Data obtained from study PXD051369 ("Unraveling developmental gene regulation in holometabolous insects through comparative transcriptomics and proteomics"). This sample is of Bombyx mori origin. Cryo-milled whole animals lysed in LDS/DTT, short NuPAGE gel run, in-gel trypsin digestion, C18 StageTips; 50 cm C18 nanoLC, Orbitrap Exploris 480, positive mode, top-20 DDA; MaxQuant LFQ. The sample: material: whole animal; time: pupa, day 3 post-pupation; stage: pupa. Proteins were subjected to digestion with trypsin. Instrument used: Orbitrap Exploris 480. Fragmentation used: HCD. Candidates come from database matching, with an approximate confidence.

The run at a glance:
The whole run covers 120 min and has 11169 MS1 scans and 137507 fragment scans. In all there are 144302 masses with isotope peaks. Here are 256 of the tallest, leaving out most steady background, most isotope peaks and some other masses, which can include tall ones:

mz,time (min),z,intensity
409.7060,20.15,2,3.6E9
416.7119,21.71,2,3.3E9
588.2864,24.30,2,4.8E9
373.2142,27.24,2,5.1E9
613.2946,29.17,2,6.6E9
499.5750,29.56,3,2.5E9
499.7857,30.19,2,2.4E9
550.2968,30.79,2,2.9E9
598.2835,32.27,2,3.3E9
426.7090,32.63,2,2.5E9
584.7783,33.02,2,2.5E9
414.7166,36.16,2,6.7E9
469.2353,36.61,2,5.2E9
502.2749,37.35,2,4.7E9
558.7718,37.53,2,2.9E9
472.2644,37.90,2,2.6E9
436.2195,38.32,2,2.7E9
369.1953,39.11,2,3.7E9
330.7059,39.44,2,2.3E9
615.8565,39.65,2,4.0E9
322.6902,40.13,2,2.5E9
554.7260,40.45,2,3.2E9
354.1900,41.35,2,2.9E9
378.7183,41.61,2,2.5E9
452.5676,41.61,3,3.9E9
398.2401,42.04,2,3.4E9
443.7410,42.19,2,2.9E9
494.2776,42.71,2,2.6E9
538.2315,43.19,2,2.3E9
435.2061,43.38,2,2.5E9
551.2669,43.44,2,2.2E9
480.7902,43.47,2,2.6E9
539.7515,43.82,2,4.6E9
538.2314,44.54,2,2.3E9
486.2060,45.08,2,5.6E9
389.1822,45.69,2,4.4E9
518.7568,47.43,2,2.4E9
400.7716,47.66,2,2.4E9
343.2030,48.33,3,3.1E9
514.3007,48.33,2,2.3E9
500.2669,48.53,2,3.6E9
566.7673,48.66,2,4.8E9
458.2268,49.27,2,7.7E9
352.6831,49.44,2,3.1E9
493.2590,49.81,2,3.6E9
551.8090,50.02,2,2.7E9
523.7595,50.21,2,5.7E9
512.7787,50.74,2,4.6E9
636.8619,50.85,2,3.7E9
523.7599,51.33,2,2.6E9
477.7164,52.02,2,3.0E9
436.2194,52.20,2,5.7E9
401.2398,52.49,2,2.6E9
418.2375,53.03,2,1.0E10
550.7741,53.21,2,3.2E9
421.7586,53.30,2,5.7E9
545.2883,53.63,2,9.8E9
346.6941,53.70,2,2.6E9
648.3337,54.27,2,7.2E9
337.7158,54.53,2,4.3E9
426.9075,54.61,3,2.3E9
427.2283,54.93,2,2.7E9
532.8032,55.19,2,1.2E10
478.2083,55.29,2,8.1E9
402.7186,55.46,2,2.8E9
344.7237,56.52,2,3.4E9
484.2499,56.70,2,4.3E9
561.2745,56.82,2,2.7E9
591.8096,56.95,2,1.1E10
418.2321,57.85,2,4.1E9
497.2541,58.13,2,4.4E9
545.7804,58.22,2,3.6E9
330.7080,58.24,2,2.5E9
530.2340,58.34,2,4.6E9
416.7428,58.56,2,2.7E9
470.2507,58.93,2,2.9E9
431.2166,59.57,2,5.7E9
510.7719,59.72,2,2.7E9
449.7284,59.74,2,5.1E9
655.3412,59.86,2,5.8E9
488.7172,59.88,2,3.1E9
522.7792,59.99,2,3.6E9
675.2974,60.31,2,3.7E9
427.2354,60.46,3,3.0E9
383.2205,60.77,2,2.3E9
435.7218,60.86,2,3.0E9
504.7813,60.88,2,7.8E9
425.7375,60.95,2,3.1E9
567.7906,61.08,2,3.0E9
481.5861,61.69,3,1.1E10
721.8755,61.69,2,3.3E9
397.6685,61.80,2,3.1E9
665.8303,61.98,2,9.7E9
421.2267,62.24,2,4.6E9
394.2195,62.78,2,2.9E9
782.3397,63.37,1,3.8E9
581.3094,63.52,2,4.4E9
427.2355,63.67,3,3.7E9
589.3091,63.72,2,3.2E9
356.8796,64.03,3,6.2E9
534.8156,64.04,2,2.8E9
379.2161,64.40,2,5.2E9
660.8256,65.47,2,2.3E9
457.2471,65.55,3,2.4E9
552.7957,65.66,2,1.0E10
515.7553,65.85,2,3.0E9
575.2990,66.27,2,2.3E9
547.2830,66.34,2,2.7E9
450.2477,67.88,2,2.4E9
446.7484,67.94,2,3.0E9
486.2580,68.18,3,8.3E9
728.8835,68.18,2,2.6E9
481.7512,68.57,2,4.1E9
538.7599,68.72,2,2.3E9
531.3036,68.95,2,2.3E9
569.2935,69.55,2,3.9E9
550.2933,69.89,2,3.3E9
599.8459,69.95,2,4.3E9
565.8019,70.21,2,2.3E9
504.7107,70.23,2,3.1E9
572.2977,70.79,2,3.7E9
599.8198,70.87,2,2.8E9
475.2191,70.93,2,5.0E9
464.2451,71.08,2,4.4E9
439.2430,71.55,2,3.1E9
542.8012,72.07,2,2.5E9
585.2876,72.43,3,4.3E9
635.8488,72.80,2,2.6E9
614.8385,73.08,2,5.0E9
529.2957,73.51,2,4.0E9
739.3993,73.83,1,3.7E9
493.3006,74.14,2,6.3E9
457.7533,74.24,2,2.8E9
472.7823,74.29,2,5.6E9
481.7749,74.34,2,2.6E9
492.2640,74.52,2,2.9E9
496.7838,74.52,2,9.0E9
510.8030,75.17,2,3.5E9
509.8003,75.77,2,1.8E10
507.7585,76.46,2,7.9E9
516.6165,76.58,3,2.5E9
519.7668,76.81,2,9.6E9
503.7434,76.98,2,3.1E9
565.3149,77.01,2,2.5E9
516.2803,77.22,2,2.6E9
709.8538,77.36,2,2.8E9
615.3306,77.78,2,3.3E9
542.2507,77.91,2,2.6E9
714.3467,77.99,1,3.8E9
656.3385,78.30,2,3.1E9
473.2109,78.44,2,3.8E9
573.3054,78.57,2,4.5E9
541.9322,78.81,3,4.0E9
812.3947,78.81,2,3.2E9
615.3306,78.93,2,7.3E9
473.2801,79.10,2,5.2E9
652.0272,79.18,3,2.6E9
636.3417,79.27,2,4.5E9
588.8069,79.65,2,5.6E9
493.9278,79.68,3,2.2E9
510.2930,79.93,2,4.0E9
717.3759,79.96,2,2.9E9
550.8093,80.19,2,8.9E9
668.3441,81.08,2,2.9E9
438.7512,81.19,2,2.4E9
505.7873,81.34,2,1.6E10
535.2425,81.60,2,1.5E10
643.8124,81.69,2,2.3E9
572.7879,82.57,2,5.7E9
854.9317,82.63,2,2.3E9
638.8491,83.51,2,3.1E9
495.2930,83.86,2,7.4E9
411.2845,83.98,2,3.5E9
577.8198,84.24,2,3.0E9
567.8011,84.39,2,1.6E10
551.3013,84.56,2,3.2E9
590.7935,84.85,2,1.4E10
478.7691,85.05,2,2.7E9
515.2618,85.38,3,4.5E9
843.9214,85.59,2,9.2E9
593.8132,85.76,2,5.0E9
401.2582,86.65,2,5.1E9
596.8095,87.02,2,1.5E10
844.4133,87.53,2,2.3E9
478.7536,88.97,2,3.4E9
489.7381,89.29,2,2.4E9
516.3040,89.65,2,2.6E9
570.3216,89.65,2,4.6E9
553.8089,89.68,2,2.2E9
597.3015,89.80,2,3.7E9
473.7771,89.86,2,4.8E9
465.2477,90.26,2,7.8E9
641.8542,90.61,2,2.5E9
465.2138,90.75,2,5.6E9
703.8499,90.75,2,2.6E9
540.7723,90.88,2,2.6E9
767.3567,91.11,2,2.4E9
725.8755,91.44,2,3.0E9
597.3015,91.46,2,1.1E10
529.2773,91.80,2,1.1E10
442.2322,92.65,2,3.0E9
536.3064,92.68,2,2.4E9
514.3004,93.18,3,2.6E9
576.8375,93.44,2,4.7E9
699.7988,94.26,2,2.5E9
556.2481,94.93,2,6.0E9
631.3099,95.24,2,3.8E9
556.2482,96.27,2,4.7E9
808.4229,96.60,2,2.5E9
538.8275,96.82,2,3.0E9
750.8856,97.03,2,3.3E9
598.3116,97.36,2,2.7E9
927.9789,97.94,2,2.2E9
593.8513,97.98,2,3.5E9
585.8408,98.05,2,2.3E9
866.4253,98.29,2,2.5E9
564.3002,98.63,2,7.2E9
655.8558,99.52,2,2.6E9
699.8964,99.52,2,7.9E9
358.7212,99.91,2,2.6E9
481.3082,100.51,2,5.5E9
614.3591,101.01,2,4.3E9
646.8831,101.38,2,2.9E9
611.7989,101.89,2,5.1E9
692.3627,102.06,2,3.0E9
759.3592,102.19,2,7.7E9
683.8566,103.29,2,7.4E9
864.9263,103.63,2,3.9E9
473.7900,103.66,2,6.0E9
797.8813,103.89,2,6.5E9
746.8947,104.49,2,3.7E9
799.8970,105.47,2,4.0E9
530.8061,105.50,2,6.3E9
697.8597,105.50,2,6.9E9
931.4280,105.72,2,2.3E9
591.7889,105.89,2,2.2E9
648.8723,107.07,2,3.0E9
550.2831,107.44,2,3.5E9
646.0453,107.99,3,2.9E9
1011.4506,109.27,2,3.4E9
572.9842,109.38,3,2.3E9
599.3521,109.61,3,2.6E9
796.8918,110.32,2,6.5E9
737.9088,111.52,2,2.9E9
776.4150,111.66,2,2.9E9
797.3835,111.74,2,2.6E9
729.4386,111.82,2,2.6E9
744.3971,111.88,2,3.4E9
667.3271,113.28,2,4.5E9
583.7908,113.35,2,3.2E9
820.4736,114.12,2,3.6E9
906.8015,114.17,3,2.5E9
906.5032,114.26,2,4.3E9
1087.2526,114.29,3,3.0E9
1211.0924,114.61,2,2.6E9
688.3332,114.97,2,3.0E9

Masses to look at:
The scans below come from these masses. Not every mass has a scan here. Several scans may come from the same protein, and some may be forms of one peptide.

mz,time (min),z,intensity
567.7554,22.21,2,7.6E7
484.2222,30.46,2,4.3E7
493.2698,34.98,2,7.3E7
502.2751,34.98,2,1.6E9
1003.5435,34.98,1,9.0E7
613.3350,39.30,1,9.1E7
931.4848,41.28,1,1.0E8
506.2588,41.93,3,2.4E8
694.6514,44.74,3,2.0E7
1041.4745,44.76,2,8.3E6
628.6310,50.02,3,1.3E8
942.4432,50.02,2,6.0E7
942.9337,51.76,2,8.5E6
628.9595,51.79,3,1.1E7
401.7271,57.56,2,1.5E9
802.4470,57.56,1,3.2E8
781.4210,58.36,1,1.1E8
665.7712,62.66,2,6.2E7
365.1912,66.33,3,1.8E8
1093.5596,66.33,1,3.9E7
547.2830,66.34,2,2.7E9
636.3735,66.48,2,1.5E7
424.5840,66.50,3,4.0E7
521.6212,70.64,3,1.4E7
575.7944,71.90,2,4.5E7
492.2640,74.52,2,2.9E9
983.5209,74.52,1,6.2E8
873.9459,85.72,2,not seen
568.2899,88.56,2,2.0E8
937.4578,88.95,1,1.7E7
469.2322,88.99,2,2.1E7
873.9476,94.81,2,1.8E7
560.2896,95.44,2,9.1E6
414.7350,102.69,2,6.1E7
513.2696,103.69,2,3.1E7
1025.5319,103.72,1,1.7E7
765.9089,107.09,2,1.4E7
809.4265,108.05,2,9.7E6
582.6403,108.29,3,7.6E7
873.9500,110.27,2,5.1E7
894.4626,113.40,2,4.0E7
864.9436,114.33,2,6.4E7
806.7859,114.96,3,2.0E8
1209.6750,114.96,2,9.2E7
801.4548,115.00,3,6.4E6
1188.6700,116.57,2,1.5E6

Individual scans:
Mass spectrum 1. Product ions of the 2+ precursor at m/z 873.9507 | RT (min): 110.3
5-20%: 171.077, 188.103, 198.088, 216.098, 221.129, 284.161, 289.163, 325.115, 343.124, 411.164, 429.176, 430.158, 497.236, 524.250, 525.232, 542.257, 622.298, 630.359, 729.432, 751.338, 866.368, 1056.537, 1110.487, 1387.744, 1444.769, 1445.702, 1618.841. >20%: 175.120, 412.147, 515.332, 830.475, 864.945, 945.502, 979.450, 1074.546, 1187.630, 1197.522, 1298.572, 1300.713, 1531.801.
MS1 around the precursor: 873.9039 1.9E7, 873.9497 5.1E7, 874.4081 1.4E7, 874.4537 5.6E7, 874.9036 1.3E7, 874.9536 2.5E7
Call: QSSGSIIEDTVN[Deamidated]NLIR
Certainty: highly likely
Source protein: 30K protein 8 (100146102, H9J4M4)
What each peak is:
m/z 1187.630: y10
m/z 1074.546: y9
m/z 864.945: precursor-H2O(2+)
m/z 945.502: y8
m/z 830.475: y7
m/z 515.332: y4
m/z 1531.801: y14
m/z 1300.713: y11
m/z 175.120: y1
m/z 430.158: b5-NH3
m/z 1444.769: y13
m/z 216.098: b2
m/z 630.359: y5
m/z 1387.744: y12
m/z 1056.537: y9-H2O
m/z 198.088: b2-H2O
m/z 429.176: b5-H2O
m/z 188.103: a2
m/z 343.124: b4-NH3
m/z 542.257: b6-H2O
m/z 729.432: y6
m/z 1618.841: y15

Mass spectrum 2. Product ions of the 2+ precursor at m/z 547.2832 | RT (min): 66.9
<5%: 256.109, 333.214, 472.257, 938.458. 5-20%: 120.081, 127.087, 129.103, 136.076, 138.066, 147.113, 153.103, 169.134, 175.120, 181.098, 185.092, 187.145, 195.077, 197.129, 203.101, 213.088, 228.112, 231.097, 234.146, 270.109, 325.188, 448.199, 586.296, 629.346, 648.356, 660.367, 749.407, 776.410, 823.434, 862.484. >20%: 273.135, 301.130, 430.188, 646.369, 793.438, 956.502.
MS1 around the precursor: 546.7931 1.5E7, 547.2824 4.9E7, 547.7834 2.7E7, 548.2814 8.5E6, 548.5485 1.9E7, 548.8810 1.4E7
Call: HYFPVQFR
Certainty: almost certain
Source protein: 30K protein 8 (100146102, H9J4M4)
What each peak is:
m/z 793.438: y6
m/z 273.135: a2
m/z 956.502: y7
m/z 646.369: y5
m/z 301.130: b2
m/z 430.188: b3-H2O
m/z 175.120: y1
m/z 136.076: imm Y
m/z 120.081: imm F
m/z 629.346: y5-NH3
m/z 325.188: int. PVQ
m/z 776.410: y6-NH3
m/z 448.199: b3
m/z 197.129: int. PV
m/z 169.134: int. PV-CO
m/z 472.257: int. FPVQ

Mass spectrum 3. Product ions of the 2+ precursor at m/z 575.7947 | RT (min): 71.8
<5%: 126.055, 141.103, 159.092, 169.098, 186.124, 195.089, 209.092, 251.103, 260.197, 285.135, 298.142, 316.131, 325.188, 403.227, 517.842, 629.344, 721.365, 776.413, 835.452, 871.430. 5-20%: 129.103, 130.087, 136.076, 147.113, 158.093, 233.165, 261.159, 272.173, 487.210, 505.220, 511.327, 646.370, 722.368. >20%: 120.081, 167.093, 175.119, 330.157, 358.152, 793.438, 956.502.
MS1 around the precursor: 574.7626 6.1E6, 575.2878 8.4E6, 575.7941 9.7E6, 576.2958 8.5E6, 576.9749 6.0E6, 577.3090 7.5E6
Relative to scan 2, the neutral mass is about 57.02 Da heavier. Shared peaks include scan 2's y1, y5, y6 and y7. Moved by the same mass: that scan's b2 to 358.152, b3 to 505.220.
Call: H[Carbamidomethyl]YFPVQFR
Certainty: more likely than not
Other candidates: [Carbamidomethyl]-HYFPVQFR [less likely]
Too few site-determining ions to place the modification firmly.
Source protein: 30K protein 8 (100146102, H9J4M4)
What each peak is for the leading candidate:
m/z 167.093: a1
m/z 956.502: y7
m/z 793.438: y6
m/z 120.081: imm F
m/z 358.152: b2
m/z 330.157: a2
m/z 175.119: y1
m/z 646.370: y5
m/z 136.076: imm Y
m/z 487.210: b3-H2O
m/z 505.220: b3
m/z 158.093: y1-NH3
m/z 325.188: int. PVQ
m/z 629.344: y5-NH3
m/z 776.413: y6-NH3

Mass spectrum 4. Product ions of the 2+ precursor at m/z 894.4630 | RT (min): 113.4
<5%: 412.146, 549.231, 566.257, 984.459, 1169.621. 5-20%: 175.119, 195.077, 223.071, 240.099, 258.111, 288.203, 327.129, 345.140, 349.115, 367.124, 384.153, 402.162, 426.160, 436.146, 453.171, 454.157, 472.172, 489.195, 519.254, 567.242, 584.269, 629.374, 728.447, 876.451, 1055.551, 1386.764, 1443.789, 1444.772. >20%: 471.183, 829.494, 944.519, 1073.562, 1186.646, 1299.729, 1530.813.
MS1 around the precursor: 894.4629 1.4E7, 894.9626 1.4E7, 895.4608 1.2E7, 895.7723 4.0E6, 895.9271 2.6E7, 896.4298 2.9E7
Call: [Acetyl]-QSSGSIIEDTVNNLIR
Certainty: highly likely
Source protein: 30K protein 8 (100146102, H9J4M4)
What each peak is:
m/z 1186.646: y10
m/z 1073.562: y9
m/z 944.519: y8
m/z 829.494: y7
m/z 1299.729: y11
m/z 471.183: b5-H2O
m/z 1530.813: y14
m/z 1443.789: y13
m/z 175.119: y1
m/z 629.374: y5
m/z 489.195: b5
m/z 584.269: b6-H2O
m/z 1386.764: y12
m/z 240.099: b2-H2O
m/z 402.162: b4
m/z 1055.551: y9-H2O
m/z 384.153: b4-H2O
m/z 472.172: b5-NH3
m/z 728.447: y6
m/z 345.140: b3
m/z 288.203: y2
m/z 258.111: b2
m/z 327.129: b3-H2O
m/z 1169.621: y10-NH3

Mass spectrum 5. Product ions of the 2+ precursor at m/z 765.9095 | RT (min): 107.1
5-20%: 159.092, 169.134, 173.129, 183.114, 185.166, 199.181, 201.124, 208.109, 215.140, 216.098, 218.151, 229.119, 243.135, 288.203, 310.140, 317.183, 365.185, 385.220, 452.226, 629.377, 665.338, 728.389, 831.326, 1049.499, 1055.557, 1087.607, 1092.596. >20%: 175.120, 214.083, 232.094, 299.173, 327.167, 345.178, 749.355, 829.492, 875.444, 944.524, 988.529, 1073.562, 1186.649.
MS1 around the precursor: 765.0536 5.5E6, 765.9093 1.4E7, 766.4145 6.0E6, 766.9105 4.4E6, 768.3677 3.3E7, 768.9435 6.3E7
Relative to scan 4, this peptide measures about 257.11 Da lighter. Recurring here: scan 4's y1, y2, y5, y7, y8, y9 and y10. Moved by the same mass: that scan's b5 to 232.094 (b3 here).
Call: SGSIIEDTVNNLIR
Certainty: almost certain
Source protein: 30K protein 8 (100146102, H9J4M4)
What each peak is:
m/z 1073.562: y9
m/z 1186.649: y10
m/z 944.524: y8
m/z 232.094: b3
m/z 327.167: b4-H2O
m/z 175.120: y1
m/z 829.492: y7
m/z 345.178: b4
m/z 214.083: b3-H2O
m/z 317.183: a4
m/z 629.377: y5
m/z 173.129: int. SI-CO
m/z 201.124: int. SI
m/z 1055.557: y9-H2O
m/z 215.140: int. IE-CO
m/z 243.135: int. IE
m/z 288.203: y2
m/z 183.114: int. SI-H2O

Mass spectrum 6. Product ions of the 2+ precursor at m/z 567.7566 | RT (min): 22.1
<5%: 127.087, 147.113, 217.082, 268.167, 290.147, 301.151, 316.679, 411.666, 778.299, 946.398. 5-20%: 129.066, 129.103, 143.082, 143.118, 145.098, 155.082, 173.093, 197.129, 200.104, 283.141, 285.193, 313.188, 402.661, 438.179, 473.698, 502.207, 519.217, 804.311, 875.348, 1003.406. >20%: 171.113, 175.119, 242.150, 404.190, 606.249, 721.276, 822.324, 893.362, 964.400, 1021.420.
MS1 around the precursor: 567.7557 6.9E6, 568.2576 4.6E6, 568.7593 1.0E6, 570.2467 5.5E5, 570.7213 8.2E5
Call: LGAATDSDNDR
Certainty: almost certain
Source protein: 30K protein 8 (100146102, H9J4M4)
What each peak is:
m/z 171.113: b2
m/z 822.324: y7
m/z 242.150: b3
m/z 606.249: y5
m/z 1021.420: y10
m/z 721.276: y6
m/z 893.362: y8
m/z 175.119: y1
m/z 404.190: y3
m/z 964.400: y9
m/z 438.179: y8-H2O(2+)
m/z 143.118: a2
m/z 285.193: a4
m/z 200.104: int. GAA
m/z 519.217: y4
m/z 502.207: y10-H2O(2+)
m/z 143.082: int. AA
m/z 155.082: int. AT-H2O
m/z 875.348: y8-H2O
m/z 129.066: int. GA
m/z 402.661: y7-H2O(2+)
m/z 473.698: y9-H2O(2+)
m/z 1003.406: y10-H2O
m/z 173.093: int. AT
m/z 804.311: y7-H2O
m/z 313.188: b4
m/z 145.098: int. AT-CO
m/z 411.666: y7(2+)
m/z 217.082: int. TD
m/z 290.147: y2
m/z 301.151: int. GAAT

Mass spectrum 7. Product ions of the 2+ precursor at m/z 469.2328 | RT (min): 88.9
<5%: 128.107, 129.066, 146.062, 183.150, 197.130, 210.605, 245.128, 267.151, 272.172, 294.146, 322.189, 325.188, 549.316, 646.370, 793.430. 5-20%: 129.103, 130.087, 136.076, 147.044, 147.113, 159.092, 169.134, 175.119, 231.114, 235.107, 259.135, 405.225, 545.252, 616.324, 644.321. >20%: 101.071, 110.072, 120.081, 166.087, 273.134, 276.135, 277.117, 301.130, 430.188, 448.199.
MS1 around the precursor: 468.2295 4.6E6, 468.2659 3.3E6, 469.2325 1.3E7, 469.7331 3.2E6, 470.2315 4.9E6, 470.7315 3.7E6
Call: HYFPVQF
Certainty: almost certain
Source protein: 30K protein 8 (100146102, H9J4M4)
What each peak is:
m/z 448.199: b3
m/z 120.081: imm F
m/z 430.188: b3-H2O
m/z 101.071: imm Q
m/z 301.130: b2
m/z 110.072: imm H
m/z 166.087: y1
m/z 276.135: y2-H2O
m/z 273.134: a2
m/z 277.117: y2-NH3
m/z 136.076: imm Y
m/z 644.321: b5
m/z 616.324: a5
m/z 545.252: b4
m/z 169.134: int. PV-CO
m/z 197.130: int. PV
m/z 294.146: y2
m/z 325.188: int. PVQ
m/z 245.128: int. FP

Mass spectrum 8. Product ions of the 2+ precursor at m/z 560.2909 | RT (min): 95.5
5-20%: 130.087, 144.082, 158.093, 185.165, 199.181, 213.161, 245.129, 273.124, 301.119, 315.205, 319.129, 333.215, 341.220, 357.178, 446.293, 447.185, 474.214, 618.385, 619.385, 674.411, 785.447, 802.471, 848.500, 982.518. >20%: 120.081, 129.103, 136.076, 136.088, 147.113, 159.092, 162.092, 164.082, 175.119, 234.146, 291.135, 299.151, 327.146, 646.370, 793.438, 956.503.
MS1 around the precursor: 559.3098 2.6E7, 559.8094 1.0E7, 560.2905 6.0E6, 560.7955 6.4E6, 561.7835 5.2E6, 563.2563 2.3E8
Relative to scan 2, the neutral mass is about 26.02 Da heavier. Shared peaks include that scan's y1, y5, y6 and y7. Shifted by that mass: scan 2's b2 to 327.146, b3 to 474.214.
Call: [Delta:H(2)C(2)]-HYFPVQFR
Certainty: highly likely
Source protein: 30K protein 8 (100146102, H9J4M4)
What each peak is:
m/z 136.088: a1
m/z 164.082: b1
m/z 793.438: y6
m/z 120.081: imm F
m/z 646.370: y5
m/z 327.146: b2
m/z 136.076: imm Y
m/z 956.503: y7
m/z 175.119: y1
m/z 299.151: a2
m/z 245.129: int. FP
m/z 474.214: b3
m/z 158.093: y1-NH3

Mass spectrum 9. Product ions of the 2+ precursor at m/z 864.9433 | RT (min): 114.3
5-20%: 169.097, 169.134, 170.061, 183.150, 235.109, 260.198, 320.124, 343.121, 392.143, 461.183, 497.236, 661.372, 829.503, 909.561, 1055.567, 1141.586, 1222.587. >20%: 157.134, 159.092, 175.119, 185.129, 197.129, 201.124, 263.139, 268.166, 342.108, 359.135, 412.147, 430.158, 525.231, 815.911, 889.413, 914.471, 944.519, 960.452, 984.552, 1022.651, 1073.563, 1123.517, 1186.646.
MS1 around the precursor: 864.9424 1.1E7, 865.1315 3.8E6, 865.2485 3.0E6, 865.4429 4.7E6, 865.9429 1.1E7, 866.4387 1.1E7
Relative to scan 4, the neutral mass is about 59.04 Da lighter. The peaks in common include that scan's y1, y8, y9 and y10. Shifted by that mass: scan 4's b5 to 430.158.
Call: [Gln->pyro-Glu]-QSSGSIIEDTVNNLIR
Certainty: highly likely
Source protein: 30K protein 8 (100146102, H9J4M4)
What each peak is:
m/z 1073.563: y9
m/z 1186.646: y10
m/z 175.119: y1
m/z 412.147: b5-H2O
m/z 944.519: y8
m/z 525.231: b6-H2O
m/z 430.158: b5

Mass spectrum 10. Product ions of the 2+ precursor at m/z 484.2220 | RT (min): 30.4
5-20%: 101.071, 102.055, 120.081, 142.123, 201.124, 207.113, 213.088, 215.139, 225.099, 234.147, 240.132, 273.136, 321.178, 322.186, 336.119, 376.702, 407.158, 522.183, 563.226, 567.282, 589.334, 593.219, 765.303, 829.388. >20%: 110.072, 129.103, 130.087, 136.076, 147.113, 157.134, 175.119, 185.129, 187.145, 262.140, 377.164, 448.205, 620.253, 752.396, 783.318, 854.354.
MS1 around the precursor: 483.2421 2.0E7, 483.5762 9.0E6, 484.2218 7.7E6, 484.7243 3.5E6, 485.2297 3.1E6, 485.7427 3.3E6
Call: IAYGDAN[Deamidated]DK
Certainty: almost certain
Source protein: 30K protein 8 (100146102, H9J4M4)
What each peak is:
m/z 136.076: imm Y
m/z 157.134: a2
m/z 262.140: y2
m/z 129.103: y1-H2O
m/z 783.318: y7
m/z 185.129: b2
m/z 147.113: y1
m/z 620.253: y6
m/z 854.354: y8
m/z 448.205: y4
m/z 377.164: y3
m/z 130.087: y1-NH3
m/z 336.119: int. YGD
m/z 765.303: y7-H2O
m/z 407.158: int. AYGD

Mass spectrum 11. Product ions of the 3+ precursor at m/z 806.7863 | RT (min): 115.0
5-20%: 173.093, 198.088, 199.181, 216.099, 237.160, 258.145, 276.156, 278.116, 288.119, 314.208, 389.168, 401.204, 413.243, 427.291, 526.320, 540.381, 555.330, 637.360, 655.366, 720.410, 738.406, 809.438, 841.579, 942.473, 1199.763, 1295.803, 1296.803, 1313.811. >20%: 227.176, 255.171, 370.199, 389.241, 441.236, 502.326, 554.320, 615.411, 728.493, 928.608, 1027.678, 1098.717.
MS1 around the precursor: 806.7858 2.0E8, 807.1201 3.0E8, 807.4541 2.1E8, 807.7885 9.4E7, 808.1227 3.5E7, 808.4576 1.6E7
Call: [Acetyl]-LVDAITTADYNTAVSLILLLEK
Certainty: highly likely
Source protein: 30K protein 8 (100146102, H9J4M4)
What each peak is:
m/z 441.236: b4
m/z 227.176: a2
m/z 370.199: b3
m/z 928.608: y8
m/z 1027.678: y9
m/z 554.320: b5
m/z 255.171: b2
m/z 1098.717: y10
m/z 502.326: y4
m/z 615.411: y5
m/z 389.241: y3
m/z 728.493: y6
m/z 655.366: b6
m/z 1199.763: y11
m/z 276.156: y2
m/z 738.406: b7-H2O
m/z 389.168: int. TTAD
m/z 237.160: b2-H2O
m/z 841.579: y7
m/z 288.119: int. TAD
m/z 1313.811: y12
m/z 809.438: b8-H2O
m/z 1296.803: y12-H2O 13C
m/z 637.360: b6-H2O
m/z 314.208: int. SLI
m/z 278.116: int. YN
m/z 401.204: int. DAIT
m/z 427.291: int. SLIL
m/z 942.473: b9
m/z 198.088: int. NT-H2O
m/z 1295.803: y12-H2O
m/z 258.145: y2-H2O
m/z 413.243: a4
m/z 216.099: int. NT
m/z 173.093: int. TA

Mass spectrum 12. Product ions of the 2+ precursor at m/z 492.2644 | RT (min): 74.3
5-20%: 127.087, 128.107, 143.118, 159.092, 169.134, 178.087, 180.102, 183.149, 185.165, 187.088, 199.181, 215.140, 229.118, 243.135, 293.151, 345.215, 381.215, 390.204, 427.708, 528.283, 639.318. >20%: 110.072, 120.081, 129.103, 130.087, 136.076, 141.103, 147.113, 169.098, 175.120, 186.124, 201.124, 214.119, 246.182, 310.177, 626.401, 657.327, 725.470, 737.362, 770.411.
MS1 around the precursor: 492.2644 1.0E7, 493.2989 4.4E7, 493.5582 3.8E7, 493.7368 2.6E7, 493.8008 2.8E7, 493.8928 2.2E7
Call: NVLEFAYK
Certainty: almost certain
Source protein: 30K protein 8 (100146102, H9J4M4)
What each peak is:
m/z 186.124: a2
m/z 129.103: y1-H2O
m/z 147.113: y1
m/z 120.081: imm F
m/z 130.087: y1-NH3
m/z 136.076: imm Y
m/z 310.177: y2
m/z 770.411: y6
m/z 657.327: y5
m/z 214.119: b2
m/z 528.283: y4
m/z 243.135: int. LE
m/z 381.215: y3
m/z 390.204: int. LEF
m/z 293.151: y2-NH3
m/z 639.318: y5-H2O
m/z 215.140: int. LE-CO

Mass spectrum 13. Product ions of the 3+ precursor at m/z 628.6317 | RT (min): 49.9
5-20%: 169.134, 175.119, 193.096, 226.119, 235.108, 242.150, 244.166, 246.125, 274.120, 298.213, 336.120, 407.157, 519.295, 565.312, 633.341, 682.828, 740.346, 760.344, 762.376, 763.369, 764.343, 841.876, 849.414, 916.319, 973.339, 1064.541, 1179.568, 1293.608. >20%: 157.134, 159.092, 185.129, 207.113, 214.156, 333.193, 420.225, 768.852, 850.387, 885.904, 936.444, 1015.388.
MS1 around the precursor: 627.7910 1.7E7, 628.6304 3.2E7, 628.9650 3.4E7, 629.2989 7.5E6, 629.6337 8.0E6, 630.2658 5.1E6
Call: IAYGDANDKSSENVSWK
Certainty: almost certain
Source protein: 30K protein 8 (100146102, H9J4M4)
What each peak is:
m/z 157.134: a2
m/z 185.129: b2
m/z 850.387: y15(2+)
m/z 159.092: imm W
m/z 420.225: y3
m/z 936.444: y8
m/z 768.852: y14(2+)
m/z 333.193: y2
m/z 885.904: y16(2+)
m/z 207.113: int. AY-CO
m/z 682.828: y12(2+)
m/z 336.120: int. YGD
m/z 1064.541: y9
m/z 849.414: y7
m/z 1179.568: y10
m/z 1293.608: y11
m/z 740.346: y13(2+)
m/z 633.341: y5
m/z 841.876: y15-NH3(2+)
m/z 407.157: int. AYGD
m/z 235.108: int. AY
m/z 760.344: y14-NH3(2+)
m/z 762.376: y6
m/z 246.125: int. SW-CO
m/z 519.295: y4
m/z 274.120: int. SW

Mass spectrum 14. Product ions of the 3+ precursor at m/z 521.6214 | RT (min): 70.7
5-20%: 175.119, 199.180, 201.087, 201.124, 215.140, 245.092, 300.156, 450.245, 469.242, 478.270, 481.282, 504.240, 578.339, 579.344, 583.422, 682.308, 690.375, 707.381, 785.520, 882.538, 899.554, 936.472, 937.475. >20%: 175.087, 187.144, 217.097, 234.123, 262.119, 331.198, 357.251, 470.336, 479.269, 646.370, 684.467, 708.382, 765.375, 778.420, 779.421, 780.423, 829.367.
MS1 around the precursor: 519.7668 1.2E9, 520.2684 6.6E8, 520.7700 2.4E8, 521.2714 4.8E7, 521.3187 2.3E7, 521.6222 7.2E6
Call: EIVKHYFPVQFR
Certainty: about even
Source protein: 30K protein 8 (100146102, H9J4M4), if the peptide is right
What each peak is:
m/z 646.370: y5
m/z 215.140: a2
m/z 175.119: y1
m/z 450.245: y3

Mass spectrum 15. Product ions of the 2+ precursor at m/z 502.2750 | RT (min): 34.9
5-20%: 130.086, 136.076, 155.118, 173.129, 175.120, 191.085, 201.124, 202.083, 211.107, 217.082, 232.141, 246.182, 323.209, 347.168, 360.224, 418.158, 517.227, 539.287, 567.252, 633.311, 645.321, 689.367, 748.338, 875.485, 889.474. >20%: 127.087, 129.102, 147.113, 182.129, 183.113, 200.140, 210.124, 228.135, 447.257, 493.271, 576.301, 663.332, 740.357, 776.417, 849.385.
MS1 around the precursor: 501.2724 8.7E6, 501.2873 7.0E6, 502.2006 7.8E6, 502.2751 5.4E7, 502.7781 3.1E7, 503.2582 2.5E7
Call: QVLSESNVK
Certainty: almost certain
Source protein: 30K protein 8 (100146102, H9J4M4)
What each peak is:
m/z 663.332: y6
m/z 776.417: y7
m/z 200.140: a2
m/z 183.113: int. LS-H2O
m/z 493.271: precursor-H2O(2+)
m/z 210.124: b2-H2O
m/z 447.257: y4
m/z 147.113: y1
m/z 740.357: b7-H2O
m/z 576.301: y5
m/z 228.135: b2
m/z 129.102: y1-H2O
m/z 130.086: y1-NH3
m/z 173.129: int. LS-CO
m/z 201.124: int. LS
m/z 246.182: y2
m/z 323.209: b3-H2O
m/z 418.158: int. SESN
m/z 211.107: b2-NH3
m/z 202.083: int. SN
m/z 217.082: int. SE
m/z 360.224: y3
m/z 875.485: y8
m/z 539.287: b5-H2O
m/z 645.321: y6-H2O

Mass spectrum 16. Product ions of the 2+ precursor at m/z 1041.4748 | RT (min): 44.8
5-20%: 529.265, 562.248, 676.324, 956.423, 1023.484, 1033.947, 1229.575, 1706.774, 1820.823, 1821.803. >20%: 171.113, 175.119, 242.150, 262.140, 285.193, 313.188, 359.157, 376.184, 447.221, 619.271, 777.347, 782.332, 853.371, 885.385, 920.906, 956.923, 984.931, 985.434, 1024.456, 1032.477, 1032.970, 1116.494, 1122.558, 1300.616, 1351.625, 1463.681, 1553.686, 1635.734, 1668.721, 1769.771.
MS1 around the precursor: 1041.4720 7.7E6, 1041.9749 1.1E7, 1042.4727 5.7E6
Relative to scan 6, the neutral mass is about 947.44 Da heavier. The peaks in common include that scan's b2, b3 and b4. Moved by the same mass: that scan's y1 to 1122.558 (y10 here), y3 to 1351.625 (y12 here), y5 to 1553.686 (y14 here), y6 to 1668.721 (y15 here), y7 to 1769.771 (y16 here).
Call: LGAATDSDNDRIAYGDANDK
Certainty: almost certain
Source protein: 30K protein 8 (100146102, H9J4M4)
What each peak is:
m/z 447.221: y4
m/z 242.150: b3
m/z 1032.970: precursor-NH3(2+)
m/z 1635.734: b16
m/z 262.140: y2
m/z 619.271: y6
m/z 376.184: y3
m/z 171.113: b2
m/z 782.332: y7
m/z 777.347: y14(2+)
m/z 1300.616: b13
m/z 1032.477: precursor-H2O(2+)
m/z 1553.686: y14
m/z 1463.681: b14
m/z 853.371: y8
m/z 985.434: y19(2+) 13C
m/z 1122.558: y10
m/z 1351.625: y12
m/z 956.923: y18(2+) 13C
m/z 1668.721: y15
m/z 285.193: a4
m/z 359.157: y3-NH3
m/z 313.188: b4
m/z 1769.771: y16
m/z 984.931: y19(2+)
m/z 920.906: y17(2+)
m/z 1116.494: b11
m/z 885.385: y16(2+)
m/z 956.423: y18(2+)
m/z 1229.575: b12
m/z 562.248: y5
m/z 676.324: y12(2+)
m/z 529.265: b6
m/z 1706.774: b17
m/z 1820.823: b18

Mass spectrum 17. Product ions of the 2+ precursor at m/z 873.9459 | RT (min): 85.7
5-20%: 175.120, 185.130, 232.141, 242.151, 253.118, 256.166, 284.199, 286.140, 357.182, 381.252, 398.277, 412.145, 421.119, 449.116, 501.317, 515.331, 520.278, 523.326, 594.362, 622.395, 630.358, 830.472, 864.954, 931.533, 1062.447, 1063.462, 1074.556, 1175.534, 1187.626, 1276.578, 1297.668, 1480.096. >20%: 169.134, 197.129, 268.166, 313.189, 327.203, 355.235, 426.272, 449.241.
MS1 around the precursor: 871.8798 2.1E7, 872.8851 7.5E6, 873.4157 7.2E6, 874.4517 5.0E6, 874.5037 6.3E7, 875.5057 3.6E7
The same precursor as scan 1, but 25 min earlier. Recurring here: scan 1's y1, y4, y5, y7, y9 and y10.
Call: QSSGSIIEDTVN[Deamidated]NLIR
Certainty: highly likely
Source protein: 30K protein 8 (100146102, H9J4M4)
What each peak is:
m/z 1187.626: y10
m/z 1074.556: y9
m/z 515.331: y4
m/z 175.120: y1
m/z 630.358: y5
m/z 864.954: precursor-H2O(2+)
m/z 830.472: y7

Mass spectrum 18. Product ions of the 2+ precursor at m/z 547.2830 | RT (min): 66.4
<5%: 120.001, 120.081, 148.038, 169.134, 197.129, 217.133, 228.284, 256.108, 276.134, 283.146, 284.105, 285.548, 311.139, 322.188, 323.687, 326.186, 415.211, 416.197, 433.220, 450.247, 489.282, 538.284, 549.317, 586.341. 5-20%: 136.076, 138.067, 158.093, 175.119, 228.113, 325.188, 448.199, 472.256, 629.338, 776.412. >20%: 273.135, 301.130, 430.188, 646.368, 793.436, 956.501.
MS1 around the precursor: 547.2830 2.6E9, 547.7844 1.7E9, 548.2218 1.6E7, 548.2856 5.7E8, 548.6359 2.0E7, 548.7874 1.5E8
Same precursor as scan 2. Shared peaks include that scan's b2, b3, y1, y5, y6 and y7.
Call: HYFPVQFR
Certainty: almost certain
Source protein: 30K protein 8 (100146102, H9J4M4)
What each peak is:
m/z 793.436: y6
m/z 273.135: a2
m/z 956.501: y7
m/z 646.368: y5
m/z 301.130: b2
m/z 430.188: b3-H2O
m/z 175.119: y1
m/z 776.412: y6-NH3
m/z 325.188: int. PVQ
m/z 629.338: y5-NH3
m/z 448.199: b3
m/z 472.256: int. FPVQ
m/z 158.093: y1-NH3
m/z 136.076: imm Y
m/z 433.220: y3-NH3
m/z 283.146: int. YF-CO
m/z 549.317: y4
m/z 169.134: int. PV-CO
m/z 120.081: imm F
m/z 322.188: y2
m/z 311.139: int. YF
m/z 323.687: y5(2+)
m/z 450.247: y3
m/z 197.129: int. PV
m/z 538.284: precursor-H2O(2+)
m/z 276.134: int. QF

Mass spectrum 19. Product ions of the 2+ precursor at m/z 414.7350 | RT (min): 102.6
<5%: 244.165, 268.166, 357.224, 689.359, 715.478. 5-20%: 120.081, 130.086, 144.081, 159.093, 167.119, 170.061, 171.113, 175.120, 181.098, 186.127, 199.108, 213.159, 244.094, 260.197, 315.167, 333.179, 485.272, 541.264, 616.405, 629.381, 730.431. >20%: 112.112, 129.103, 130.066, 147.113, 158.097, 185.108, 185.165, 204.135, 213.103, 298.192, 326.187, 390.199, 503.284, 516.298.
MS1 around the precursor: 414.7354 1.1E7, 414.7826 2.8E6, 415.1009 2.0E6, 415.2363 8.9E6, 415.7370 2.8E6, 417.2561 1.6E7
Call: [Delta:H(2)C(2)]-LWIGEGK
Certainty: highly likely
Source protein: 30K protein 8 (100146102, H9J4M4)
What each peak is:
m/z 298.192: a2
m/z 503.284: y5
m/z 204.135: y2
m/z 326.187: b2
m/z 390.199: y4
m/z 129.103: y1-H2O
m/z 112.112: a1
m/z 147.113: y1
m/z 171.113: int. IG
m/z 130.086: y1-NH3
m/z 315.167: y3-H2O
m/z 333.179: y3
m/z 485.272: y5-H2O
m/z 159.093: imm W
m/z 244.094: int. GEG
m/z 689.359: y6

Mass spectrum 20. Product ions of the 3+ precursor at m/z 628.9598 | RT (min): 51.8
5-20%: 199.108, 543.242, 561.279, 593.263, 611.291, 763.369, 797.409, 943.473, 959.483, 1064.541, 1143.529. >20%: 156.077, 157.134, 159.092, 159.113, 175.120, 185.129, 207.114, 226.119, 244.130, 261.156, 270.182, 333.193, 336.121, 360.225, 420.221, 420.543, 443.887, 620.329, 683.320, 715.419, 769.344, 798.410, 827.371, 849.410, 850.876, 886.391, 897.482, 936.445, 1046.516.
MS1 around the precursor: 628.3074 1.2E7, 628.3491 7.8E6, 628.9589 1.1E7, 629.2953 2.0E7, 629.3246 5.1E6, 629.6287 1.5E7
Relative to scan 13, the neutral mass is about 0.98 Da heavier. The peaks in common include scan 13's b2, y2, y3, y7, y8 and y9. Shifted by that mass, divided by the ion's charge: that scan's y12(2+) to 683.320, y14(2+) to 769.344, y15(2+) to 850.876, y16(2+) to 886.391.
Call: IAYGDAN[Deamidated]DKSSENVSWK
Certainty: highly likely
Source protein: 30K protein 8 (100146102, H9J4M4)
What each peak is:
m/z 157.134: a2
m/z 159.092: imm W
m/z 185.129: b2
m/z 420.221: y3
m/z 936.445: y8
m/z 850.876: y15(2+)
m/z 769.344: y14(2+)
m/z 333.193: y2
m/z 886.391: y16(2+)
m/z 683.320: y12(2+)
m/z 336.121: int. YGD
m/z 849.410: y7
m/z 244.130: int. DK
m/z 1064.541: y9

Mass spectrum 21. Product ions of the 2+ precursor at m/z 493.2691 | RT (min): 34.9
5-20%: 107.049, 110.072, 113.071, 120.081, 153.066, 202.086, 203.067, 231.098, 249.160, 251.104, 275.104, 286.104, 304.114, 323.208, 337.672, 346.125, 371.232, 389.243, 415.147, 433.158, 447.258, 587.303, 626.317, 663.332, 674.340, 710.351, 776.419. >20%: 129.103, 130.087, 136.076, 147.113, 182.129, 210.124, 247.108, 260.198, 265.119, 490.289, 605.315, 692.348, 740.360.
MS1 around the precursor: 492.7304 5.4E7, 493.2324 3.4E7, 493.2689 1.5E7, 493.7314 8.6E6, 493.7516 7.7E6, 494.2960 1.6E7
Call: no peptide assigned

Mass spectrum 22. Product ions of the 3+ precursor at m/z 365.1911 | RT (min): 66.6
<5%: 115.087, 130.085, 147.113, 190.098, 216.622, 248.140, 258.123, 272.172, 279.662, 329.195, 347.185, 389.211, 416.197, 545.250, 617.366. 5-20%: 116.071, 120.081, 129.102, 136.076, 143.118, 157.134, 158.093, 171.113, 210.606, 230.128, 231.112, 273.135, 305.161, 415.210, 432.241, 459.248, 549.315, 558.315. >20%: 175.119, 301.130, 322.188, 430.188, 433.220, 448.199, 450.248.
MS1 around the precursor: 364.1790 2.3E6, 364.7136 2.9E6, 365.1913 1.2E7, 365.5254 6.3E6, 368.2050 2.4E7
The same neutral mass as scan 18, in a different charge state and at about the same time. Recurring here: that scan's b2, b3, y1, y2, y3 and y4.
Call: HYFPVQFR
Certainty: almost certain
Source protein: 30K protein 8 (100146102, H9J4M4)
What each peak is:
m/z 448.199: b3
m/z 430.188: b3-H2O
m/z 450.248: y3
m/z 175.119: y1
m/z 301.130: b2
m/z 322.188: y2
m/z 433.220: y3-NH3
m/z 158.093: y1-NH3
m/z 120.081: imm F
m/z 273.135: a2
m/z 549.315: y4
m/z 305.161: y2-NH3
m/z 136.076: imm Y
m/z 545.250: b4

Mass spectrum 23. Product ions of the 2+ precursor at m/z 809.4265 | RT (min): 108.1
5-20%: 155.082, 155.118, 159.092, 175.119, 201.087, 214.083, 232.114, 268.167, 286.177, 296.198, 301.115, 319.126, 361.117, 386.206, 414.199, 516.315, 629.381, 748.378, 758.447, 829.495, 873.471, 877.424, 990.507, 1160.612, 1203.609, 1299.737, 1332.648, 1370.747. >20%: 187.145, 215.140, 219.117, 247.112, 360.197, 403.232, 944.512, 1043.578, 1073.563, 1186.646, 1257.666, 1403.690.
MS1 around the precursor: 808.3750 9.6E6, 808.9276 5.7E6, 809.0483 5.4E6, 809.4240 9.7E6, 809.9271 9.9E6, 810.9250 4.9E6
Against scan 5, the neutral mass is about 87.03 Da heavier. The peaks in common include scan 5's y1, y5, y7, y8, y9 and y10. Moved by the same mass: that scan's b3 to 319.126 (b4 here).
Call: SSGSIIEDTVNNLIR
Certainty: almost certain
Source protein: 30K protein 8 (100146102, H9J4M4)
What each peak is:
m/z 944.512: y8
m/z 1186.646: y10
m/z 1073.563: y9
m/z 301.115: b4-H2O
m/z 175.119: y1
m/z 829.495: y7
m/z 629.381: y5
m/z 414.199: b5-H2O
m/z 319.126: b4
m/z 1299.737: y11
m/z 214.083: b3-H2O

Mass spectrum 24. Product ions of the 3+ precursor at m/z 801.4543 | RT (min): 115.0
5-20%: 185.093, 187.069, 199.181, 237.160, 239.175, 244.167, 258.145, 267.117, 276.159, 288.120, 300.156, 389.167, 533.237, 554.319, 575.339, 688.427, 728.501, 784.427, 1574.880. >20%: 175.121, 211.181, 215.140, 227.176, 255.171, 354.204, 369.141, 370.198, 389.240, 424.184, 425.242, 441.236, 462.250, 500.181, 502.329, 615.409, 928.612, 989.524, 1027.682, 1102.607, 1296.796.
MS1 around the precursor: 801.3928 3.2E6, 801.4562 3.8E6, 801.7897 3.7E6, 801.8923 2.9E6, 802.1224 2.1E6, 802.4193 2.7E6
Call: [Delta:H(2)C(2)]-LVDAITTADYNTAVSLILLLEK
Certainty: about even
Source protein: 30K protein 8 (100146102, H9J4M4), if the peptide is right
What each peak is:
m/z 928.612: y8
m/z 425.242: b4
m/z 211.181: a2
m/z 615.409: y5
m/z 1296.796: y12-NH3
m/z 1027.682: y9
m/z 502.329: y4
m/z 389.240: y3
m/z 354.204: b3
m/z 276.159: y2
m/z 389.167: int. TTAD
m/z 239.175: b2
m/z 258.145: y2-H2O
m/z 728.501: y6
m/z 300.156: int. DAI
m/z 1574.880: y14-NH3
m/z 288.120: int. TAD

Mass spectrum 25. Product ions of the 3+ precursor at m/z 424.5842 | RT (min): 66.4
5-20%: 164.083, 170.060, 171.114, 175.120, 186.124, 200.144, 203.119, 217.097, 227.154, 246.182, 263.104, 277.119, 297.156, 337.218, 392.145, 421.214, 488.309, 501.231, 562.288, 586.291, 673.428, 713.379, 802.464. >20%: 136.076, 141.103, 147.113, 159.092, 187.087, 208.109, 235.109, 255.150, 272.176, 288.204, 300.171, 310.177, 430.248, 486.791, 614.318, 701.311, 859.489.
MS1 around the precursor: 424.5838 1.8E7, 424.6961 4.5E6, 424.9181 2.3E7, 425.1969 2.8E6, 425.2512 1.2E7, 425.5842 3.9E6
Call: LWIGEGKEIVK
Certainty: almost certain
Source protein: 30K protein 8 (100146102, H9J4M4)
What each peak is:
m/z 272.176: a2
m/z 859.489: y8
m/z 147.113: y1
m/z 159.092: imm W
m/z 430.248: y8(2+)
m/z 300.171: b2
m/z 486.791: y9(2+)
m/z 673.428: y6
m/z 171.114: int. IG
m/z 246.182: y2
m/z 186.124: int. GK
m/z 488.309: y4
m/z 337.218: y6(2+)
m/z 802.464: y7

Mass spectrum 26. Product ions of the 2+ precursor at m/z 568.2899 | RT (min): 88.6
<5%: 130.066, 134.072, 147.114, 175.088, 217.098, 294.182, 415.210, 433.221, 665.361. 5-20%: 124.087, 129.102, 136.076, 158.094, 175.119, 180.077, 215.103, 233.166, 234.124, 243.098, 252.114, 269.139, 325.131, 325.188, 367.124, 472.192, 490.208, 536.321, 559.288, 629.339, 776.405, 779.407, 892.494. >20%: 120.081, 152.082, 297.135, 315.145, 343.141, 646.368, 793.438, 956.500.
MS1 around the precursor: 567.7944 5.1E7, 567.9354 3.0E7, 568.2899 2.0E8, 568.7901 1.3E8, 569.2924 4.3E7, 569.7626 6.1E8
Compared with scan 2, this peptide measures about 42.01 Da heavier. Shared peaks include that scan's y1, y5, y6 and y7. Moved by the same mass: scan 2's b2 to 343.141, b3 to 490.208.
Call: [Acetyl]-HYFPVQFR
Certainty: highly likely
Source protein: 30K protein 8 (100146102, H9J4M4)
What each peak is:
m/z 152.082: a1
m/z 793.438: y6
m/z 646.368: y5
m/z 956.500: y7
m/z 343.141: b2
m/z 120.081: imm F
m/z 315.145: a2
m/z 325.131: b2-H2O
m/z 175.119: y1
m/z 180.077: b1
m/z 490.208: b3
m/z 776.405: y6-NH3
m/z 325.188: int. PVQ
m/z 629.339: y5-NH3
m/z 136.076: imm Y
m/z 559.288: precursor-H2O(2+)
m/z 158.094: y1-NH3
m/z 433.221: y3-NH3

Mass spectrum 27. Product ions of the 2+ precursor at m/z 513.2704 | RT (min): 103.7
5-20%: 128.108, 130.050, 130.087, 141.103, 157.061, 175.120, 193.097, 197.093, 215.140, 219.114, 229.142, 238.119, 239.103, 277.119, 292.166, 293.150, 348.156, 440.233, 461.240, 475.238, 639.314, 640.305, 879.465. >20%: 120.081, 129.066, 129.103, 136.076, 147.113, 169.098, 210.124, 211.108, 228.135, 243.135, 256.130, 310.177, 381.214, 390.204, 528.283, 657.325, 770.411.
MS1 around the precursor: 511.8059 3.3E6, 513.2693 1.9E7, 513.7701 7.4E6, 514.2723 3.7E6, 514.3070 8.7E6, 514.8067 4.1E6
Relative to scan 12, the neutral mass is about 42.01 Da heavier. Recurring here: scan 12's y1, y2, y3, y4, y5 and y6. Moved by the same mass: that scan's b2 to 256.130.
Call: [Acetyl]-NVLEFAYK
Certainty: highly likely
Source protein: 30K protein 8 (100146102, H9J4M4)
What each peak is:
m/z 228.135: a2
m/z 770.411: y6
m/z 310.177: y2
m/z 657.325: y5
m/z 528.283: y4
m/z 136.076: imm Y
m/z 147.113: y1
m/z 243.135: int. LE
m/z 256.130: b2
m/z 381.214: y3
m/z 129.103: y1-H2O
m/z 390.204: int. LEF
m/z 129.066: a1
m/z 120.081: imm F
m/z 348.156: int. EFA
m/z 461.240: int. LEFA
m/z 130.087: y1-NH3
m/z 639.314: y5-H2O
m/z 238.119: b2-H2O
m/z 293.150: y2-NH3
m/z 292.166: y2-H2O
m/z 215.140: int. LE-CO
m/z 157.061: b1
m/z 640.305: y5-NH3
m/z 277.119: int. EF
m/z 239.103: b2-NH3
m/z 219.114: int. FA

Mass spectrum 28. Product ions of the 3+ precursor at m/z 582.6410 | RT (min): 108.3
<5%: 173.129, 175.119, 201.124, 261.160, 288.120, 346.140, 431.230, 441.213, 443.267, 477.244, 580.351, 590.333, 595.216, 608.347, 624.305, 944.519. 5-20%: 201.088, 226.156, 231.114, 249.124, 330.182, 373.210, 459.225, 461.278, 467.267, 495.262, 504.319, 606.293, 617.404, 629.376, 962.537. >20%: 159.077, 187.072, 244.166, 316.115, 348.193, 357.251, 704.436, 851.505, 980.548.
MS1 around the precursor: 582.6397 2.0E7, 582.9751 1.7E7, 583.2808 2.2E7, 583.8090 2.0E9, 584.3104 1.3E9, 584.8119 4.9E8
Compared with scan 1, this peptide measures about 0.99 Da lighter. The peaks in common include scan 1's y1. Moved by the same mass: that scan's y5 to 629.376, y8 to 944.519.
Call: QSSGSIIEDTVNNLIR
Certainty: about even
Source protein: 30K protein 8 (100146102, H9J4M4), if the peptide is right
What each peak is:
m/z 629.376: y5
m/z 944.519: y8
m/z 175.119: y1

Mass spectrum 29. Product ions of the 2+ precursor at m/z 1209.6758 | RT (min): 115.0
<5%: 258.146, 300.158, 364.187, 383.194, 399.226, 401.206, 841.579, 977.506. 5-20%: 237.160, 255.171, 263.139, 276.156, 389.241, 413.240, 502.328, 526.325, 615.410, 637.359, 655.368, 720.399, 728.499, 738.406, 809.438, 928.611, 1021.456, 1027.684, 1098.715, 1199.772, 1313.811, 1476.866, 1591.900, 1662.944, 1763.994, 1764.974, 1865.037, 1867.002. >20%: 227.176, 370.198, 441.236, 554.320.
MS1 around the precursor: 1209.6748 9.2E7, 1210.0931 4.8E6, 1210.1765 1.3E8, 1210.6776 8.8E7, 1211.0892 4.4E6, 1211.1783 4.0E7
Same neutral mass as scan 11, at another charge and at about the same time. Shared peaks include scan 11's y5, y6, y7, y8, y9, y10, y11 and y12.
Call: [Acetyl]-LVDAITTADYNTAVSLILLLEK
Certainty: highly likely
Source protein: 30K protein 8 (100146102, H9J4M4)
What each peak is:
m/z 441.236: b4
m/z 370.198: b3
m/z 554.320: b5
m/z 227.176: a2
m/z 1865.037: y17
m/z 255.171: b2
m/z 1591.900: y14
m/z 615.410: y5
m/z 928.611: y8
m/z 1662.944: y15
m/z 237.160: b2-H2O
m/z 655.368: b6
m/z 502.328: y4
m/z 637.359: b6-H2O
m/z 1313.811: y12
m/z 1763.994: y16
m/z 389.241: y3
m/z 526.325: a5
m/z 1476.866: y13
m/z 809.438: b8-H2O
m/z 738.406: b7-H2O
m/z 413.240: a4
m/z 1027.684: y9
m/z 728.499: y6
m/z 1199.772: y11
m/z 1098.715: y10
m/z 276.156: y2
m/z 258.146: y2-H2O
m/z 401.206: int. DAIT
m/z 841.579: y7
m/z 300.158: int. DAI
m/z 399.226: int. VDAI

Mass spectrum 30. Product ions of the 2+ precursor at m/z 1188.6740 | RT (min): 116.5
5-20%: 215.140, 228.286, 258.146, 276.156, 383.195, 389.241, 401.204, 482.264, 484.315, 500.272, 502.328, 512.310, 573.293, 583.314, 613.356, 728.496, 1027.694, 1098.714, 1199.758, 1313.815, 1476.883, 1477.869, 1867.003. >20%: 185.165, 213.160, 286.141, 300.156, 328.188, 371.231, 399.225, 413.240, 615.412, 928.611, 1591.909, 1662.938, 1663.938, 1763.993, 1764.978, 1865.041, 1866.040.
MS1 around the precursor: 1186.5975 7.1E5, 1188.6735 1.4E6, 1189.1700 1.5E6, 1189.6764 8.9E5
Compared with scan 29, this peptide measures about 42.00 Da lighter. Shared peaks include scan 29's y10, y11, y12, y13, y14, y15, y16 and y17. Moved by the same mass: that scan's b2 to 213.160, b3 to 328.188, b4 to 399.225, b5 to 512.310, b6 to 613.356.
Call: LVDAITTADYNTAVSLILLLEK
Certainty: almost certain
Source protein: 30K protein 8 (100146102, H9J4M4)
What each peak is:
m/z 399.225: b4
m/z 328.188: b3
m/z 1866.040: y17 13C
m/z 300.156: int. DAI
m/z 1865.041: y17
m/z 928.611: y8
m/z 371.231: y3-H2O
m/z 1591.909: y14
m/z 615.412: y5
m/z 185.165: a2
m/z 1663.938: y15 13C
m/z 1763.993: y16
m/z 213.160: b2
m/z 1662.938: y15
m/z 286.141: int. VDA
m/z 1313.815: y12
m/z 728.496: y6
m/z 484.315: y4-H2O
m/z 389.241: y3
m/z 512.310: b5
m/z 502.328: y4
m/z 215.140: int. IT
m/z 1476.883: y13
m/z 1199.758: y11
m/z 1027.694: y9
m/z 1098.714: y10
m/z 401.204: int. DAIT
m/z 276.156: y2
m/z 613.356: b6
m/z 258.146: y2-H2O

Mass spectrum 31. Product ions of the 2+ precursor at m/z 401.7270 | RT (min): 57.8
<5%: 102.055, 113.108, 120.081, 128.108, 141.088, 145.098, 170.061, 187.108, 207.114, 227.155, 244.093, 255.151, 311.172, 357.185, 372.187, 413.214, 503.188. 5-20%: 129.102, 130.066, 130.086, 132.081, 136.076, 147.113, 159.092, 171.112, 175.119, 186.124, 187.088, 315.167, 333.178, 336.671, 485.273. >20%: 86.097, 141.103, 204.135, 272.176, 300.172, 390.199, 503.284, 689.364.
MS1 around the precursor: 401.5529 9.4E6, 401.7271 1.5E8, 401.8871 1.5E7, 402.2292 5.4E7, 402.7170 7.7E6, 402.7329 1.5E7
Compared with scan 19, the neutral mass is about 26.02 Da lighter. Shared peaks include scan 19's y1, y2, y3, y4, y5 and y6. Shifted by that mass: scan 19's b2 to 300.172.
Call: LWIGEGK
Certainty: almost certain
Source protein: 30K protein 8 (100146102, H9J4M4)
What each peak is:
m/z 86.097: imm L/I
m/z 503.284: y5
m/z 390.199: y4
m/z 272.176: a2
m/z 204.135: y2
m/z 300.172: b2
m/z 689.364: y6
m/z 187.088: y4-NH3(2+)
m/z 159.092: imm W
m/z 129.102: y1-H2O
m/z 147.113: y1
m/z 315.167: y3-H2O
m/z 186.124: y2-H2O
m/z 333.178: y3
m/z 171.112: int. IG
m/z 485.273: y5-H2O
m/z 336.671: y6-NH3(2+)
m/z 130.086: y1-NH3
m/z 244.093: int. GEG
m/z 372.187: y4-H2O
m/z 102.055: imm E
m/z 187.108: y2-NH3

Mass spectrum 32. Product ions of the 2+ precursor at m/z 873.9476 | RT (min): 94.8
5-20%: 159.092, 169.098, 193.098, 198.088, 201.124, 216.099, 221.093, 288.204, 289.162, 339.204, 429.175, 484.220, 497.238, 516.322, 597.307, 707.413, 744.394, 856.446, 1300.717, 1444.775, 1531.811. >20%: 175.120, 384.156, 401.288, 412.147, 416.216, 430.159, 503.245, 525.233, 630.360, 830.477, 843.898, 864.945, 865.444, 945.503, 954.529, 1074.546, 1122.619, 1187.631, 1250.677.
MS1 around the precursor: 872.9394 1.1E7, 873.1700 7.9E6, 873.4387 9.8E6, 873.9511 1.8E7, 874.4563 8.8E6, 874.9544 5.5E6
The same precursor as scan 17, but 9 min later. A modification may sit on another residue here, which would move the fragments between the two sites. The peaks in common include that scan's y1, y5, y7, y9 and y10.
Call: QSSGSIIEDTVNN[Deamidated]LIR
Certainty: almost certain
Source protein: 30K protein 8 (100146102, H9J4M4)
What each peak is:
m/z 1187.631: y10
m/z 1074.546: y9
m/z 401.288: y3
m/z 175.120: y1
m/z 945.503: y8
m/z 865.444: precursor-NH3(2+)
m/z 830.477: y7
m/z 864.945: precursor-H2O(2+)
m/z 430.159: b5-NH3
m/z 630.360: y5
m/z 216.099: b2
m/z 1300.717: y11
m/z 1531.811: y14
m/z 516.322: y4
m/z 198.088: b2-H2O
m/z 1444.775: y13
m/z 201.124: int. SI
m/z 288.204: y2
m/z 429.175: b5-H2O

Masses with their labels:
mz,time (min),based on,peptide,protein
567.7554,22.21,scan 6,LGAATDSDNDR,30K protein 8 (H9J4M4)
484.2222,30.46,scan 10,IAYGDAN[Deamidated]DK,30K protein 8 (H9J4M4)
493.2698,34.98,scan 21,unassigned,-
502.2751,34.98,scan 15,QVLSESNVK,30K protein 8 (H9J4M4)
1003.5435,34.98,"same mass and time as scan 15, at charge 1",QVLSESNVK,30K protein 8 (H9J4M4)
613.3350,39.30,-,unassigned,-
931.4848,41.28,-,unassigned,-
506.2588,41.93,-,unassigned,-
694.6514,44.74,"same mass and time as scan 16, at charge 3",LGAATDSDNDRIAYGDANDK,30K protein 8 (H9J4M4)
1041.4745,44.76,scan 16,LGAATDSDNDRIAYGDANDK,30K protein 8 (H9J4M4)
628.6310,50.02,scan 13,IAYGDANDKSSENVSWK,30K protein 8 (H9J4M4)
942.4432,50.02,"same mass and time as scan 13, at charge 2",IAYGDANDKSSENVSWK,30K protein 8 (H9J4M4)
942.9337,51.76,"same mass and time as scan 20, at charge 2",IAYGDAN[Deamidated]DKSSENVSWK,30K protein 8 (H9J4M4)
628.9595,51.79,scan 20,IAYGDAN[Deamidated]DKSSENVSWK,30K protein 8 (H9J4M4)
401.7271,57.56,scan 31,LWIGEGK,30K protein 8 (H9J4M4)
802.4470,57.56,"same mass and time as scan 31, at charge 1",LWIGEGK,30K protein 8 (H9J4M4)
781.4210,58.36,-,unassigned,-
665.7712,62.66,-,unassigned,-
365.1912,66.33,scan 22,HYFPVQFR,30K protein 8 (H9J4M4)
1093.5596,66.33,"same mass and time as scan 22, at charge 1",HYFPVQFR,30K protein 8 (H9J4M4)
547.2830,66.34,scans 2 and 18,HYFPVQFR,30K protein 8 (H9J4M4)
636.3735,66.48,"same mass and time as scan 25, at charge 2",LWIGEGKEIVK,30K protein 8 (H9J4M4)
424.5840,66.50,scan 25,LWIGEGKEIVK,30K protein 8 (H9J4M4)
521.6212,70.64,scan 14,EIVKHYFPVQFR (only a guess),"30K protein 8 (H9J4M4), if the peptide is right"
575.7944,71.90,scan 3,H[Carbamidomethyl]YFPVQFR (site uncertain),30K protein 8 (H9J4M4)
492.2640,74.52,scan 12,NVLEFAYK,30K protein 8 (H9J4M4)
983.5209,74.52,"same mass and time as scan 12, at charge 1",NVLEFAYK,30K protein 8 (H9J4M4)
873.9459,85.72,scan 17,QSSGSIIEDTVN[Deamidated]NLIR,30K protein 8 (H9J4M4)
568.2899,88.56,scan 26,[Acetyl]-HYFPVQFR,30K protein 8 (H9J4M4)
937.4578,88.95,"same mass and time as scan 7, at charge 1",HYFPVQF,30K protein 8 (H9J4M4)
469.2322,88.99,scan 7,HYFPVQF,30K protein 8 (H9J4M4)
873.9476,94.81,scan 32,QSSGSIIEDTVNN[Deamidated]LIR,30K protein 8 (H9J4M4)
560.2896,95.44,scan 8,[Delta:H(2)C(2)]-HYFPVQFR,30K protein 8 (H9J4M4)
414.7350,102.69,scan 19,[Delta:H(2)C(2)]-LWIGEGK,30K protein 8 (H9J4M4)
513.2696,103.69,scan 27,[Acetyl]-NVLEFAYK,30K protein 8 (H9J4M4)
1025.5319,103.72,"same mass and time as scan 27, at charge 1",[Acetyl]-NVLEFAYK,30K protein 8 (H9J4M4)
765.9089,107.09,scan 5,SGSIIEDTVNNLIR,30K protein 8 (H9J4M4)
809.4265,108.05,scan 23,SSGSIIEDTVNNLIR,30K protein 8 (H9J4M4)
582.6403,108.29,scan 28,QSSGSIIEDTVNNLIR (uncertain),"30K protein 8 (H9J4M4), if the peptide is right"
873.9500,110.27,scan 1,QSSGSIIEDTVN[Deamidated]NLIR,30K protein 8 (H9J4M4)
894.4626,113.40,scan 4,[Acetyl]-QSSGSIIEDTVNNLIR,30K protein 8 (H9J4M4)
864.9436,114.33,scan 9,[Gln->pyro-Glu]-QSSGSIIEDTVNNLIR,30K protein 8 (H9J4M4)
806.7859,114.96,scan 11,[Acetyl]-LVDAITTADYNTAVSLILLLEK,30K protein 8 (H9J4M4)
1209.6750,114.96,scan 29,[Acetyl]-LVDAITTADYNTAVSLILLLEK,30K protein 8 (H9J4M4)
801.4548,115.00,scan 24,[Delta:H(2)C(2)]-LVDAITTADYNTAVSLILLLEK (only a guess),"30K protein 8 (H9J4M4), if the peptide is right"
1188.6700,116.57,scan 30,LVDAITTADYNTAVSLILLLEK,30K protein 8 (H9J4M4)

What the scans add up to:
- Scans 1, 2, 3, 4, 5, 6, 7, 8, 9, 10, 11, 12, 13, 15, 16, 17, 18, 19, 20, 22, 23, 25, 26, 27, 29, 30, 31 and 32: 14 peptides of 30K protein 8 (100146102, H9J4M4). These scans cover residues 36-73, 78-113 and 125-152 of its 262 residues. Scans 14, 24 and 28 may belong here too.